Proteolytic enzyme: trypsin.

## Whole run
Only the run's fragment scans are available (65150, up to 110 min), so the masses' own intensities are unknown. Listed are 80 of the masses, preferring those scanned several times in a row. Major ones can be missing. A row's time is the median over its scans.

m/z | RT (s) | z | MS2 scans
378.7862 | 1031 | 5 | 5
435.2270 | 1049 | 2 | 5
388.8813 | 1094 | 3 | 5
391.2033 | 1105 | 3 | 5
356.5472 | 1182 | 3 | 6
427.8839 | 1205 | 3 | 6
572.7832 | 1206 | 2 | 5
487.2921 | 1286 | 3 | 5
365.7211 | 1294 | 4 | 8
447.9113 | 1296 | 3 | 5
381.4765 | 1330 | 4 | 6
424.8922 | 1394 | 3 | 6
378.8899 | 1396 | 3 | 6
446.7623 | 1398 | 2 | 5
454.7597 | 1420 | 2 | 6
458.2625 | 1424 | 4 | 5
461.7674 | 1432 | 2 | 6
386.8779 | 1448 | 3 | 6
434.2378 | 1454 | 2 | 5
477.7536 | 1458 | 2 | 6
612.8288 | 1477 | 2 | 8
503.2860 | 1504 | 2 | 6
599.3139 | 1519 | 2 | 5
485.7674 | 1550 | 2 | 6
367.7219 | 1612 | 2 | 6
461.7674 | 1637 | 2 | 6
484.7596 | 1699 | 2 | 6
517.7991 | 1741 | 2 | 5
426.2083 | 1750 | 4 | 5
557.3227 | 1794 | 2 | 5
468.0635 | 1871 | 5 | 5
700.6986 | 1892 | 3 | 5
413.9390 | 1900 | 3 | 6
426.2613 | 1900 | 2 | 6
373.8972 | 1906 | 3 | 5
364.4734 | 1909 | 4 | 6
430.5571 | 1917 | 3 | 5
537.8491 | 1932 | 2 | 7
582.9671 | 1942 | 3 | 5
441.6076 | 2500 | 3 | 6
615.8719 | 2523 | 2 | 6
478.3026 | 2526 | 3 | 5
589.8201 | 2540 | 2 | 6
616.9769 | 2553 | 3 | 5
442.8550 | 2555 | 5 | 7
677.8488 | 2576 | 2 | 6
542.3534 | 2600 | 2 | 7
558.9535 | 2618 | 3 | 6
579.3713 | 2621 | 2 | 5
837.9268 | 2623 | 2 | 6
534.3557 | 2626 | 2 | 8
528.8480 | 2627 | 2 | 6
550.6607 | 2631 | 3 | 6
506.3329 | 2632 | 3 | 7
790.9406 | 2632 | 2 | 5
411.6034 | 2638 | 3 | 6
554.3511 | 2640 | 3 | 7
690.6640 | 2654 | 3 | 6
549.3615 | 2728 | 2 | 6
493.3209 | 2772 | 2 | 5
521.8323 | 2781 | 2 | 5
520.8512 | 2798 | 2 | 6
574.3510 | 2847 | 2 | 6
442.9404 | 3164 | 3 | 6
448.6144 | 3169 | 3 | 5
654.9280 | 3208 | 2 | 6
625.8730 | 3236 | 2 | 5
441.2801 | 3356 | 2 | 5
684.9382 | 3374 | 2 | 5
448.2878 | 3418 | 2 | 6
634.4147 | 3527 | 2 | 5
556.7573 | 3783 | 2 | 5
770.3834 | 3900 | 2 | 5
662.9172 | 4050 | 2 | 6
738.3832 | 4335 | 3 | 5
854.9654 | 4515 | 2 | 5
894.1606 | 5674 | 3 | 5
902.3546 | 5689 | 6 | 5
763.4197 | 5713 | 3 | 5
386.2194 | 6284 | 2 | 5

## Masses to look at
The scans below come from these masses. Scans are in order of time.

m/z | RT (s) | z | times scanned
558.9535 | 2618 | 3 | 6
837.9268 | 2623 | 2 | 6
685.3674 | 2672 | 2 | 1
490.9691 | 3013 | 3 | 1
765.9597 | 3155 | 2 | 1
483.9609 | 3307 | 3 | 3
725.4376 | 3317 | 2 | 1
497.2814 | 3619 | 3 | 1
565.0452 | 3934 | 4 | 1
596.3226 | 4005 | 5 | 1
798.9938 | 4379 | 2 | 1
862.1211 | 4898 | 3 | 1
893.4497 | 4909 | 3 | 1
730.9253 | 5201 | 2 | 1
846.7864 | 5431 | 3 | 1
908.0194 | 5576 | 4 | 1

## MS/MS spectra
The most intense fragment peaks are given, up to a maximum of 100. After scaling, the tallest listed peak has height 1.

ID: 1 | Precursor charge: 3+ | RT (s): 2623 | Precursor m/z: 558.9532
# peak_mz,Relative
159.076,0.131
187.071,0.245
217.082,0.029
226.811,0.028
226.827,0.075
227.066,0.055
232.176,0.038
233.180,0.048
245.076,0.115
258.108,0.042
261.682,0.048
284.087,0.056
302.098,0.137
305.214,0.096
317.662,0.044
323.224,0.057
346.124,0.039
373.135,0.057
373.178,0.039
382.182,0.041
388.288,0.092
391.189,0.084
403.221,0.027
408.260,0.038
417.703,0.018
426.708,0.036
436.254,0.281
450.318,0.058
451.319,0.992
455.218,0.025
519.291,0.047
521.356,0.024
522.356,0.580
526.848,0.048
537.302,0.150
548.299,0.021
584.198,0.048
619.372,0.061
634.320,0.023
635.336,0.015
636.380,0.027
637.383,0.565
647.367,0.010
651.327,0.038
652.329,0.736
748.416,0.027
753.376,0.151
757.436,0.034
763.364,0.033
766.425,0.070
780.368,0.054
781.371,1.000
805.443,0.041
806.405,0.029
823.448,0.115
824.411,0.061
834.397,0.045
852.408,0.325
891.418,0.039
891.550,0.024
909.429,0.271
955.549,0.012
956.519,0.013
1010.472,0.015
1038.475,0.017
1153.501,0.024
First choice: [TMTpro]-MTDEAGEDAK[TMTpro], probability 99%
Peak labels:
GE-CO internal	159.08
GE internal	187.07
TD internal	217.08
DE-H2O internal	227.07
DE internal	245.08
EAG internal	258.11
y2^2	261.68
GED-H2O internal	284.09
GED internal	302.10
whole tag	305.21
TDE internal	346.12
DEAG internal	373.14
y5-H2O^2	403.22
a1	408.26
b1	436.25
y1	451.32
b2-H2O	519.29
y2	522.36
b2	537.30
y3-H2O	619.37
b3-H2O	634.32
y3	637.38
b3	652.33
y4-H2O	748.42
a4	753.38
b4-H2O	763.36
y4	766.43
b4	781.37
y5-H2O	805.44
y5	823.45
a5	824.41
b5-H2O	834.40
b5	852.41
b6-H2O	891.42
b6	909.43
a7	1010.47
b7	1038.48
b8	1153.50

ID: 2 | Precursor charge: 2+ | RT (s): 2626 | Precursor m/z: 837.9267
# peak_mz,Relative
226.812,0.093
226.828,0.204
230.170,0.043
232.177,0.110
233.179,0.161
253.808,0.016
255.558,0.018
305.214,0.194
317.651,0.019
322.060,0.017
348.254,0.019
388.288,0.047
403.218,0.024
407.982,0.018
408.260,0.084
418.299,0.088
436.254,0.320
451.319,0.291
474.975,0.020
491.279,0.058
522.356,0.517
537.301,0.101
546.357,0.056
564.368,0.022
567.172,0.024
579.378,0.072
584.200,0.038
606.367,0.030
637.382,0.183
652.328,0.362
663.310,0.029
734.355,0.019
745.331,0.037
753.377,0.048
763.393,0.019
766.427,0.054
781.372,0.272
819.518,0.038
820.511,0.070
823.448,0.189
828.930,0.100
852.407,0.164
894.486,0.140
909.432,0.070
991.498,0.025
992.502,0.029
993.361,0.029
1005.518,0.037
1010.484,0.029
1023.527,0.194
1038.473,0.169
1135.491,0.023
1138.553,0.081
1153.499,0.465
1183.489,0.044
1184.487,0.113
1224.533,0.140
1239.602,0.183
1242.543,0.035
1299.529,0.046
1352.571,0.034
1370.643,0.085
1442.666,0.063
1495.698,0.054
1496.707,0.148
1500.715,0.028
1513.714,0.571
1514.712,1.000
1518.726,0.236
The same neutral mass as scan 1, at another charge and at about the same time. Recurring here: scan 1's b6, b7, b8, y1, y2, y3, y4 and y5.
First choice: [TMTpro]-MTDEAGEDAK[TMTpro], probability 99%
Peak labels:
whole tag	305.21
y5-H2O^2	403.22
a1	408.26
b1	436.25
y1	451.32
y2	522.36
b2	537.30
y3	637.38
b3	652.33
a4	753.38
y4	766.43
b4	781.37
y5	823.45
p-H2O^2	828.93
b5	852.41
y6	894.49
b6	909.43
y7-H2O	1005.52
a7	1010.48
y7	1023.53
b7	1038.47
b8-H2O	1135.49
y8	1138.55
b8	1153.50
b9	1224.53
y9	1239.60

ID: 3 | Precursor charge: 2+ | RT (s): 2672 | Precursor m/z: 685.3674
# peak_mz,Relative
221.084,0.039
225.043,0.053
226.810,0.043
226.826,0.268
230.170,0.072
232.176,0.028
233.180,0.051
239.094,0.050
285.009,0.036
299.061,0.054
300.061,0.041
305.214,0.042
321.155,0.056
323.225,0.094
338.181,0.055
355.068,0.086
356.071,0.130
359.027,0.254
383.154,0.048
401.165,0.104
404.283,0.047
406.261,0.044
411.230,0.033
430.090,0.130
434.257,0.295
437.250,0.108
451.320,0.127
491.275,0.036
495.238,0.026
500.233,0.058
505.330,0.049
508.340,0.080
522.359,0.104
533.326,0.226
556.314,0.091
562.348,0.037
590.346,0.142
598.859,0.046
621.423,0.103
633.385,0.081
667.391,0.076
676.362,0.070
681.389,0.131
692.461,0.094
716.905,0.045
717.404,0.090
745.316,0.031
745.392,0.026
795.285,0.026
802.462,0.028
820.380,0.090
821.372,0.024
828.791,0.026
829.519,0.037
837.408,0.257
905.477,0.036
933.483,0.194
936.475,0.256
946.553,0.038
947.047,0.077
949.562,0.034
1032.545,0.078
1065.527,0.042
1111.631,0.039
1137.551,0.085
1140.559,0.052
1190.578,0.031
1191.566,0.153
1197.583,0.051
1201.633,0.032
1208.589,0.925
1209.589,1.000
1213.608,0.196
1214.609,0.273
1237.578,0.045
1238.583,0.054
First choice: [TMTpro]-EVPSSEVYR, probability 99%
Peak labels:
whole tag	305.21
y2-NH3	321.16
y2	338.18
PSSE internal	401.17
a1	406.26
b1	434.26
y3	437.25
PSSEV internal	500.23
a2	505.33
b2	533.33
p-H2O^2	676.36
b4	717.40
y7-NH3	820.38
y7	837.41
b6	933.48
y8	936.48
b7	1032.55

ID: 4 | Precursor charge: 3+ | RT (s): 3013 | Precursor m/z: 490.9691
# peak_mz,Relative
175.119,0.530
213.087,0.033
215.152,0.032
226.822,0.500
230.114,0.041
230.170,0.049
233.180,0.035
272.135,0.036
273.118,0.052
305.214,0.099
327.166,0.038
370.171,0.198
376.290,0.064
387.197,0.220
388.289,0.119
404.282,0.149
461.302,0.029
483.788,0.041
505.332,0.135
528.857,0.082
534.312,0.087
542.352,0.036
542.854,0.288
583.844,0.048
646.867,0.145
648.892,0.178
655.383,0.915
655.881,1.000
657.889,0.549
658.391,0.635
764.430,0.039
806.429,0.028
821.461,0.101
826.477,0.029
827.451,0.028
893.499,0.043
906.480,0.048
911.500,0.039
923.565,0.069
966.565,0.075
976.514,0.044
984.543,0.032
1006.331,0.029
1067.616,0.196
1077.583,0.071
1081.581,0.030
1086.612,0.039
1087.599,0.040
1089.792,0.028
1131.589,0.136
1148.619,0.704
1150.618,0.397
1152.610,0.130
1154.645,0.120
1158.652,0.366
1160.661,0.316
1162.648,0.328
First choice: [TMTpro]-VTFK[TMTpro]PDR, probability 98%
Peak labels:
y1	175.12
y2-H2O	272.14
y2-NH3	273.12
whole tag	305.21
y3-NH3	370.17
a1	376.29
y3	387.20
b1	404.28
y5^2	483.79
b2	505.33
y6^2	534.31
b4^2	542.85
b6^2	648.89
y5	966.57
y6	1067.62

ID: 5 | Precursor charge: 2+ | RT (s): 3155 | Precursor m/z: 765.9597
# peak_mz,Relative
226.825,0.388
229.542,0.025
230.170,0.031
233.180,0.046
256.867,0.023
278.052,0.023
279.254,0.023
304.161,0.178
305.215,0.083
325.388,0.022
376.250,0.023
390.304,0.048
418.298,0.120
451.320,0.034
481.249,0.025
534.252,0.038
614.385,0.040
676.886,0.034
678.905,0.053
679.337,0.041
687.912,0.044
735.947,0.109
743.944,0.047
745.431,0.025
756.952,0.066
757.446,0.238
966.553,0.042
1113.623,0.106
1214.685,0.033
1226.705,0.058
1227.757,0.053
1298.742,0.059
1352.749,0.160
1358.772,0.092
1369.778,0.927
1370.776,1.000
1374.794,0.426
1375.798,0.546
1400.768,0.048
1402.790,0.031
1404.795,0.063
First choice: [TMTpro]-IFK[TMTpro]TEER, probability 95%
Peak labels:
y2	304.16
whole tag	305.22
a1	390.30
b1	418.30
y4	534.25
b5^2	614.39
b6^2	678.91
p-H2O^2	756.95
p-NH3^2	757.45
y5	966.55
y6	1113.62
b5	1227.76

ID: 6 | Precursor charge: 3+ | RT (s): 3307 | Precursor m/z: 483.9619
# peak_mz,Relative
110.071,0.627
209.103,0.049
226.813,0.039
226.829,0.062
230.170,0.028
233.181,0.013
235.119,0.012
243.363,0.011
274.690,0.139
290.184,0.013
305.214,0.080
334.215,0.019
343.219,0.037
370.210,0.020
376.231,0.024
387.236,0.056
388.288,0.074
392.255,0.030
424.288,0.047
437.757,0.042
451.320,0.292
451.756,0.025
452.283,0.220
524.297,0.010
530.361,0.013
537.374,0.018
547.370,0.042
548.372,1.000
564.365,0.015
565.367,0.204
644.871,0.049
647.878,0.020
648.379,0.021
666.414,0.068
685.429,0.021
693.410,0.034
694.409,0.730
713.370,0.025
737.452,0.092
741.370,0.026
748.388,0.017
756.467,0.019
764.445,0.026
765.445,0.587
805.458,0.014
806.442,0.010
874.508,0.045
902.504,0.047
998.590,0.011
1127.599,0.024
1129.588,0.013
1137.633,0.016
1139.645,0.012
First choice: [TMTpro]-FLEAHPK[TMTpro], probability 99%
Peak labels:
imm. H	110.07
AH internal	209.10
HP internal	235.12
y2^2	274.69
whole tag	305.21
y3^2	343.22
a1	424.29
y1	451.32
b5^2	451.76
b1	452.28
y2-H2O	530.36
a2	537.37
y2	548.37
b2	565.37
a3	666.41
y3	685.43
b3	694.41
a4	737.45
y4	756.47
b4	765.45
a5	874.51
b5	902.50
y6	998.59

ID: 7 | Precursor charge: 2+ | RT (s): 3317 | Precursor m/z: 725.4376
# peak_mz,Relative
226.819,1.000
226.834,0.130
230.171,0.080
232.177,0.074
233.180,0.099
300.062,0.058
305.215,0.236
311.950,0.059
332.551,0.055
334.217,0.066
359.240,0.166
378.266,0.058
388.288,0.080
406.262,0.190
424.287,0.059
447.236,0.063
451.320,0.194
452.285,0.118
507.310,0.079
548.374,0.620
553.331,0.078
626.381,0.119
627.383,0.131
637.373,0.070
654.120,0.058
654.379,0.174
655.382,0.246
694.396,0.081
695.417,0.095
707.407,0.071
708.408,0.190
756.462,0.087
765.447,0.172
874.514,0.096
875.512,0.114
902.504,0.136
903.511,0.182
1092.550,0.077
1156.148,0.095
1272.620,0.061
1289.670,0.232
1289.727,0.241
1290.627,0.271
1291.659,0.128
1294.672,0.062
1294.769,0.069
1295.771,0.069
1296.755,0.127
The same neutral mass as scan 6, at another charge and at about the same time. The peaks in common include scan 6's b1, b4, b5, y1, y2 and y4.
First choice: [TMTpro]-FLEAHPK[TMTpro], probability 98%
Peak labels:
whole tag	305.22
a1	424.29
y1	451.32
b1	452.29
y2	548.37
y4	756.46
b4	765.45
a5	874.51
b5	902.50

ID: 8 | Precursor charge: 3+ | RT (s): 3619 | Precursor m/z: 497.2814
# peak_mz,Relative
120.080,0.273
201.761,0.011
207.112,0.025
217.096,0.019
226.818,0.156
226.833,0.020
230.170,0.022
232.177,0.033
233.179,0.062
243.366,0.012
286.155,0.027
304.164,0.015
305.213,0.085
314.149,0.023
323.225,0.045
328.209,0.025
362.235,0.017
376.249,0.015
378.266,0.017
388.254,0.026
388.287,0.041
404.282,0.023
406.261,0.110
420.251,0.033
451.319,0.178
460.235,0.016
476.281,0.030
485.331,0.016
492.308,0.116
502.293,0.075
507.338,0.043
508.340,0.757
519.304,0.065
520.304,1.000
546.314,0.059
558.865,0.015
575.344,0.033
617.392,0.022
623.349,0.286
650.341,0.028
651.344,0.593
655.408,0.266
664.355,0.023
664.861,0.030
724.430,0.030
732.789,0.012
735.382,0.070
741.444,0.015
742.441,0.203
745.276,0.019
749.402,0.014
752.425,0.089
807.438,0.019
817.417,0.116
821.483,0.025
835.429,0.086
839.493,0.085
First choice: [TMTpro]-TNMPSFGK[TMTpro], probability 99%
Peak labels:
imm. F	120.08
whole tag	305.21
y3^2	328.21
a1	378.27
b1	406.26
y5^2	420.25
y1	451.32
a2	492.31
b2-H2O	502.29
y2	508.34
b2	520.30
a3	623.35
b3	651.34
y3	655.41
y4-H2O	724.43
y4	742.44
a5	807.44
b5-H2O	817.42
y5-H2O	821.48
b5	835.43
y5	839.49

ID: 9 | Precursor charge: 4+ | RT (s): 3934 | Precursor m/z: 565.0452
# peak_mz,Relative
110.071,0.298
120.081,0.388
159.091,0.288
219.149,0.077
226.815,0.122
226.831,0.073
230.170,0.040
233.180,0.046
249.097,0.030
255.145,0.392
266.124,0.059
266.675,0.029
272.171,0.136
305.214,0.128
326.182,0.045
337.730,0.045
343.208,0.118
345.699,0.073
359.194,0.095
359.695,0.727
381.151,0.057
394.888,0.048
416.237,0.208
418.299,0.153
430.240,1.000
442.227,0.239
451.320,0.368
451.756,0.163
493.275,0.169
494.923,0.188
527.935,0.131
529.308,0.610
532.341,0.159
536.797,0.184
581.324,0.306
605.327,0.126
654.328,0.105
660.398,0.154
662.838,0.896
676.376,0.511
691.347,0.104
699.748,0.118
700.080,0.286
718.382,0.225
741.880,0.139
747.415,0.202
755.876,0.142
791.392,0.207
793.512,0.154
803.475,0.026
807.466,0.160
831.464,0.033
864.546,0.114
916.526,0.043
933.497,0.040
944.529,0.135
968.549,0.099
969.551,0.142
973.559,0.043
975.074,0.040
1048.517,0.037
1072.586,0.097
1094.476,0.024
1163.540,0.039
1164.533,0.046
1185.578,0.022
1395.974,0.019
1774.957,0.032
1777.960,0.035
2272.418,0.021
First choice: [TMTpro]-LNQFHQHDWAFVSAPR, probability 99%
Peak labels:
imm. H	110.07
imm. F	120.08
imm. W	159.09
y2-NH3	255.15
HQ internal	266.12
y2	272.17
whole tag	305.21
y3-NH3	326.18
y3	343.21
QHD internal	381.15
b1	418.30
y4	430.24
b8^3	442.23
b10^3	527.94
y5	529.31
b2	532.34
b6^2	536.80
b7^2	605.33
b8-NH3^2	654.33
b3	660.40
b8^2	662.84
y6	676.38
y7	747.42
b9^2	755.88
b10^2	791.39
b4	807.47
a5	916.53
y8	933.50
b5	944.53
y9	1048.52
b6	1072.59
y10	1185.58
Likely co-fragmented peptide: [TMTpro]-FEHLATQLK[TMTpro], 3+, precursor 565.67. Ions: y1 451.32, b2 581.32, b3 718.38, y4 793.51, b4 831.46, y5 864.55

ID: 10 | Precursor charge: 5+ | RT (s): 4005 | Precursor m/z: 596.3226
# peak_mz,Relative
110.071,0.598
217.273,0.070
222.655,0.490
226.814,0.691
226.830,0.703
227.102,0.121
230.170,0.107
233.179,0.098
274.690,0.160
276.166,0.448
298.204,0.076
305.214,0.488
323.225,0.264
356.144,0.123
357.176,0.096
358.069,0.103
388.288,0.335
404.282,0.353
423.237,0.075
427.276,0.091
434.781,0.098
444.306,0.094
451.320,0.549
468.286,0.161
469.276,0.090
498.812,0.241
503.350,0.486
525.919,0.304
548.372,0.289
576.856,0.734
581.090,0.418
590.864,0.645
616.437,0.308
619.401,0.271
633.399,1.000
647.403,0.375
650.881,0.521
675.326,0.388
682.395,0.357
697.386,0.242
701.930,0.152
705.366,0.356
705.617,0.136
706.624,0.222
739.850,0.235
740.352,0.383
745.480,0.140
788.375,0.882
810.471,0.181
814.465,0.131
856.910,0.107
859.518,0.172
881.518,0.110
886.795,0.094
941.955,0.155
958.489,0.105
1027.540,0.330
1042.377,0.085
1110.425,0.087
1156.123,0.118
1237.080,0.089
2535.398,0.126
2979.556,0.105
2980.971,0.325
First choice: [TMTpro]-MK[TMTpro]QVGLHPEEYSFYTDLRR, probability 99%
Peak labels:
imm. H	110.07
y3^2	222.66
whole tag	305.21
PEE internal	356.14
y3-NH3	427.28
b2^2	434.78
y3	444.31
b7^3	468.29
b3^2	498.81
y12^3	525.92
b5^2	576.86
b6^2	633.40
y10^2	675.33
b7^2	701.93
y11^2	739.85
y11^2 M+1	740.35
y12^2	788.38
y13^2	856.91
y15^2	941.96

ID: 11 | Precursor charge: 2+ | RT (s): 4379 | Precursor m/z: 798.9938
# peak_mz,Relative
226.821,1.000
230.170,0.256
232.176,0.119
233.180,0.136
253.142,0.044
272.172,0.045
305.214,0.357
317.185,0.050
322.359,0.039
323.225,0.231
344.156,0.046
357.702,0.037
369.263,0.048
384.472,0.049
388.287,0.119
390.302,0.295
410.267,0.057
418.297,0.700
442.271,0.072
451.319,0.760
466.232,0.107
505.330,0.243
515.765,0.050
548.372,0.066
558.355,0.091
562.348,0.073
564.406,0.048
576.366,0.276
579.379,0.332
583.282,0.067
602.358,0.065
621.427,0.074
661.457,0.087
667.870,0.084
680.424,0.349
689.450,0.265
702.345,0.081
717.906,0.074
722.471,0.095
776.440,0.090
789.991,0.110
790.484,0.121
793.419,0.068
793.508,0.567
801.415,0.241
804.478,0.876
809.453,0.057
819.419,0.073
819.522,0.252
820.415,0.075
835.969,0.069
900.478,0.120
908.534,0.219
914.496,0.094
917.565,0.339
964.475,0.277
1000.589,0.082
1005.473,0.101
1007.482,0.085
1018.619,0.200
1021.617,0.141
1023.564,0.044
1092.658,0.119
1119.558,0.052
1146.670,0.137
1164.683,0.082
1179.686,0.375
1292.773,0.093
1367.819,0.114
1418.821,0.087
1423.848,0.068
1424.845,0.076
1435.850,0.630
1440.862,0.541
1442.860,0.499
First choice: [TMTpro]-ISALDLTQK[TMTpro], probability 99%
Peak labels:
whole tag	305.21
a1	390.30
b1	418.30
y1	451.32
b2	505.33
a3	548.37
b3-H2O	558.36
y2-NH3	562.35
b3	576.37
y2	579.38
a4	661.46
y3	680.42
b4	689.45
p-H2O^2	789.99
p-NH3^2	790.48
y4	793.51
b5	804.48
y5	908.53
b6	917.57
b7-H2O	1000.59
y6	1021.62
y7	1092.66
b8	1146.67
y8	1179.69

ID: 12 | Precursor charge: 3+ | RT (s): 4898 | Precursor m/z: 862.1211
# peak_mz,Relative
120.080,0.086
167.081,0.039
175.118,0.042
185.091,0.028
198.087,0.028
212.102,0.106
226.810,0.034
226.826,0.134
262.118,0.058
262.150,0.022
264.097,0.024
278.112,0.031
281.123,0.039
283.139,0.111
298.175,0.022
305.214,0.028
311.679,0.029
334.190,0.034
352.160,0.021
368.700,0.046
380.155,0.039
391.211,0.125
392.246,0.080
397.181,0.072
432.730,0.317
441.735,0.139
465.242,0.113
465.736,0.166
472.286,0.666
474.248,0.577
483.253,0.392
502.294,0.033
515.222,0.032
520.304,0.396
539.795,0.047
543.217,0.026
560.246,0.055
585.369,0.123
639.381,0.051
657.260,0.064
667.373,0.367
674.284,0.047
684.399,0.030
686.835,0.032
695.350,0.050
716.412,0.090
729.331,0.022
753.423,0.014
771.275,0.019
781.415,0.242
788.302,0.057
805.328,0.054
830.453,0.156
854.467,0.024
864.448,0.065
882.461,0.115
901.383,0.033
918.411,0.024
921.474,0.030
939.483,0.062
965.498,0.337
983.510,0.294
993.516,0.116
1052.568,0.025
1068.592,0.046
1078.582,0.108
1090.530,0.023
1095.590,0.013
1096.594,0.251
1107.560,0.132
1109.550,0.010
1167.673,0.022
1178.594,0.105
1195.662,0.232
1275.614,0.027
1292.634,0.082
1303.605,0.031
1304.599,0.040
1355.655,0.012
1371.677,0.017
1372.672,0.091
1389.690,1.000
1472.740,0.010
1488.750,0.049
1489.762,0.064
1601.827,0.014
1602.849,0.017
First choice: [TMTpro]-SQFNTTLVPNANYNMIPLSR, probability 99%
Peak labels:
imm. F	120.08
y1	175.12
PN internal	212.10
FN internal	262.12
y2	262.15
NY internal	278.11
PNA internal	283.14
PLS internal	298.18
whole tag	305.21
b1	392.25
PNAN internal	397.18
y4	472.29
b2-H2O	502.29
b2	520.30
PNANY internal	560.25
y5	585.37
a3	639.38
b3	667.37
PNANYN internal	674.28
y12-NH3^2	686.84
y12^2	695.35
y6	716.41
a4	753.42
b4	781.42
y7	830.45
a5	854.47
b5-H2O	864.45
b5	882.46
b6-H2O	965.50
b6	983.51
y8	993.52
a7	1068.59
b7-H2O	1078.58
y9-NH3	1090.53
b7	1096.59
y9	1107.56
a8	1167.67
y10	1178.59
b8	1195.66
y11-NH3	1275.61
y11	1292.63
y12-H2O	1371.68
y12-NH3	1372.67
y12	1389.69
y13	1488.75
y13 M+1	1489.76

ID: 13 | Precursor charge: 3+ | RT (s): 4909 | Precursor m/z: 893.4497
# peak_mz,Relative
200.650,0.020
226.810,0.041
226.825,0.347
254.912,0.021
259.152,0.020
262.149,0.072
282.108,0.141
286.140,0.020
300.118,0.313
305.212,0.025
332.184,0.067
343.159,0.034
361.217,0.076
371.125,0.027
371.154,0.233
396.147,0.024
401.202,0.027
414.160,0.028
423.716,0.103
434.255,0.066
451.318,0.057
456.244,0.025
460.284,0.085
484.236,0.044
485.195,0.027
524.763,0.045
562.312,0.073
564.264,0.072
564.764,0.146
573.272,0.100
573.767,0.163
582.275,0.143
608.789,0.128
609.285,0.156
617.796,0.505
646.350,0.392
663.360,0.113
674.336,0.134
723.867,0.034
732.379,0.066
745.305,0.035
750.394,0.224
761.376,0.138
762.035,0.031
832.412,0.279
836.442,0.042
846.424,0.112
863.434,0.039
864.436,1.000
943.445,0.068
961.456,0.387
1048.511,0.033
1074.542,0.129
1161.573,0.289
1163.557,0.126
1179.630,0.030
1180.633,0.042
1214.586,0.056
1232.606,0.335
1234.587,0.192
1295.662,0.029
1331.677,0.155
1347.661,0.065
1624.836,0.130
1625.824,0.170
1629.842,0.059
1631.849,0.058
First choice: [TMTpro]-EQTSNPSDALVASLEADGEVVSR, probability 99%
Peak labels:
y2	262.15
PSD-H2O internal	282.11
GEV internal	286.14
PSD internal	300.12
whole tag	305.21
y3	361.22
PSDA internal	371.15
ASLE internal	401.20
NPSD internal	414.16
b1	434.26
y4	460.28
PSDAL internal	484.24
b2	562.31
y6	646.35
b3	663.36
b4-H2O	732.38
b4	750.39
y7	761.38
y8	832.41
a5	836.44
b5-H2O	846.42
b5	864.44
y9-H2O	943.45
y9	961.46
b7	1048.51
y10	1074.54
y11	1161.57
b8	1163.56
y12-H2O	1214.59
y12	1232.61
b9	1234.59
y13	1331.68
b10	1347.66

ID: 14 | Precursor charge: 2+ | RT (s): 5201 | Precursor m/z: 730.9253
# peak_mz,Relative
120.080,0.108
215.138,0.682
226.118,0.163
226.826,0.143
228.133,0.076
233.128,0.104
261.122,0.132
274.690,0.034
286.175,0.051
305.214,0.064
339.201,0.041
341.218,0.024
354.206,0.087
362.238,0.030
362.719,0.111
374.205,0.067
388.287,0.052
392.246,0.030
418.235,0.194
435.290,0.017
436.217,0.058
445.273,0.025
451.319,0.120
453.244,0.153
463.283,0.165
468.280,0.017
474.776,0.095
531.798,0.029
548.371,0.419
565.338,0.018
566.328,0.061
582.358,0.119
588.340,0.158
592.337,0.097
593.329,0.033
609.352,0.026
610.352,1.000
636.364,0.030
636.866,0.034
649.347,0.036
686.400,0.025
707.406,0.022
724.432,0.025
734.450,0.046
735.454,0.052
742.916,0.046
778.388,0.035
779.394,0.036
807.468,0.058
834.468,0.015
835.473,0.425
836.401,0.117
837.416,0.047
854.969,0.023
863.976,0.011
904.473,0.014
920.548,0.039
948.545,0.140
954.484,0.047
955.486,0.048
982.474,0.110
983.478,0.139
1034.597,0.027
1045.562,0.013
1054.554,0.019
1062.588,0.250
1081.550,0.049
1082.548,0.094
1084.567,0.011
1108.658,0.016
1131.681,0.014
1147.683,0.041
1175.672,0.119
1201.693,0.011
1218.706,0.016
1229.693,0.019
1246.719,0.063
First choice: [TMTpro]-GTFPQLNLAPV, probability 99%
Peak labels:
imm. F	120.08
y2	215.14
PQ internal	226.12
LN internal	228.13
y3	286.18
whole tag	305.21
PQL internal	339.20
LNL internal	341.22
b1	362.24
a2	435.29
b2-H2O	445.27
PQLN internal	453.24
b2	463.28
PQLNL internal	566.33
a3	582.36
b3-H2O	592.34
y6-NH3	609.35
b3	610.35
b4	707.41
a5	807.47
y8-NH3	834.47
b5	835.47
a6	920.55
b6	948.55
a7	1034.60
b7-NH3	1045.56
b7	1062.59
a8	1147.68
b8	1175.67
b9-NH3	1229.69
b9	1246.72

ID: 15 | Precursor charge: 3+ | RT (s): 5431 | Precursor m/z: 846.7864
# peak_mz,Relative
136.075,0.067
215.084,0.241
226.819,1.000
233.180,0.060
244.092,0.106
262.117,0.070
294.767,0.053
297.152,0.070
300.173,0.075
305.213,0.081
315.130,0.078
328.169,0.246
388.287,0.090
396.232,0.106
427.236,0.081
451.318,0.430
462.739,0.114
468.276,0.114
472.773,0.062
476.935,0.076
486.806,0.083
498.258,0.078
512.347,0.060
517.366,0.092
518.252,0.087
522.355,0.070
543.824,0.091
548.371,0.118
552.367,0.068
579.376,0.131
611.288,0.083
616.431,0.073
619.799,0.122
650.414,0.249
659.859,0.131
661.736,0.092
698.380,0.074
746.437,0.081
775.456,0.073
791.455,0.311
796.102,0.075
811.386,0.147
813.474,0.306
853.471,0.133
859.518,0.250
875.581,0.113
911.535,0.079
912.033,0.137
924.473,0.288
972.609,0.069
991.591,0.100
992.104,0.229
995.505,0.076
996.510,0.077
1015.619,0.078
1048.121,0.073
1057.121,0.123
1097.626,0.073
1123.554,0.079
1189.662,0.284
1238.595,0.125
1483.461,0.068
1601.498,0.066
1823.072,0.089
First choice: [TMTpro]-YN[Deamidated]GGNLAQDLFNIYAQK[TMTpro], probability 75%; else [TMTpro]-YNGGN[Deamidated]LAQDLFNIYAQK[TMTpro], probability 15%
The peaks do not settle the modification site.
Peak labels under the best match:
imm. Y	136.08
whole tag	305.21
AQD internal	315.13
y1	451.32
b1	468.28
y2	579.38
y3	650.41
b5	811.39
y4	813.47
b6	924.47
b7	995.51
b7 M+1	996.51
b8	1123.55
b9	1238.60

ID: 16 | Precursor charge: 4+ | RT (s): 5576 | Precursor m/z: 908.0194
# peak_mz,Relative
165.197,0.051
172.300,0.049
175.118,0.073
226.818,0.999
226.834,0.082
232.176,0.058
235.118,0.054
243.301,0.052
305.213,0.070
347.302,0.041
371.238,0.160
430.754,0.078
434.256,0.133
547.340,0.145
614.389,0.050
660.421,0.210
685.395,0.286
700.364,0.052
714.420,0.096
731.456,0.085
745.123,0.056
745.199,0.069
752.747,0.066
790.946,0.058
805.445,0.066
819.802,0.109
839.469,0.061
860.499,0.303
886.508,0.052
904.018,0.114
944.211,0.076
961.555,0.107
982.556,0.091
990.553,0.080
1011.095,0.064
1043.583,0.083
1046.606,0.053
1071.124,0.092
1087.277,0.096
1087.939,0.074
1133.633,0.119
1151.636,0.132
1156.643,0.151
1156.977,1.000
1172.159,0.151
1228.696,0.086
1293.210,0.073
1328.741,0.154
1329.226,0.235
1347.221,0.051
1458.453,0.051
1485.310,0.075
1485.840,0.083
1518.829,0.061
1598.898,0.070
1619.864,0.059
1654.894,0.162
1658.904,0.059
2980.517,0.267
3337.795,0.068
First choice: [TMTpro]-ELLAEIAELSDK[TMTpro]VTFK[TMTpro]EDNSLPVR, probability 99%
Peak labels:
y1	175.12
whole tag	305.21
y3	371.24
b1	434.26
b2	547.34
b3	660.42
y6	685.40
y13^3	714.42
b4	731.46
y11^2	805.45
b5	860.50
y21^3	990.55
y13^2	1071.12
y15^2	1172.16
y16^2	1228.70
y17^2	1293.21
y18^2	1328.74
y21^2	1485.31
b22-H2O	3337.80

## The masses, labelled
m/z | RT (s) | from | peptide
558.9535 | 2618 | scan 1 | [TMTpro]-MTDEAGEDAK[TMTpro]
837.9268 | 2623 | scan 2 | [TMTpro]-MTDEAGEDAK[TMTpro]
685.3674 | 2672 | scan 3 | [TMTpro]-EVPSSEVYR
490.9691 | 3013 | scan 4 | [TMTpro]-VTFK[TMTpro]PDR
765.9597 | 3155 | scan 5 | [TMTpro]-IFK[TMTpro]TEER
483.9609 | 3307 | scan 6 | [TMTpro]-FLEAHPK[TMTpro]
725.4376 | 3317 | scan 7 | [TMTpro]-FLEAHPK[TMTpro]
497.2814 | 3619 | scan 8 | [TMTpro]-TNMPSFGK[TMTpro]
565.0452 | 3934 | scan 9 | [TMTpro]-LNQFHQHDWAFVSAPR
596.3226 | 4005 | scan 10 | [TMTpro]-MK[TMTpro]QVGLHPEEYSFYTDLRR
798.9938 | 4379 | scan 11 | [TMTpro]-ISALDLTQK[TMTpro]
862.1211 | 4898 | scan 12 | [TMTpro]-SQFNTTLVPNANYNMIPLSR
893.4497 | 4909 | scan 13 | [TMTpro]-EQTSNPSDALVASLEADGEVVSR
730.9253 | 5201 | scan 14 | [TMTpro]-GTFPQLNLAPV
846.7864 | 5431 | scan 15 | [TMTpro]-YN[Deamidated]GGNLAQDLFNIYAQK[TMTpro] (site uncertain)
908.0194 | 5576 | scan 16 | [TMTpro]-ELLAEIAELSDK[TMTpro]VTFK[TMTpro]EDNSLPVR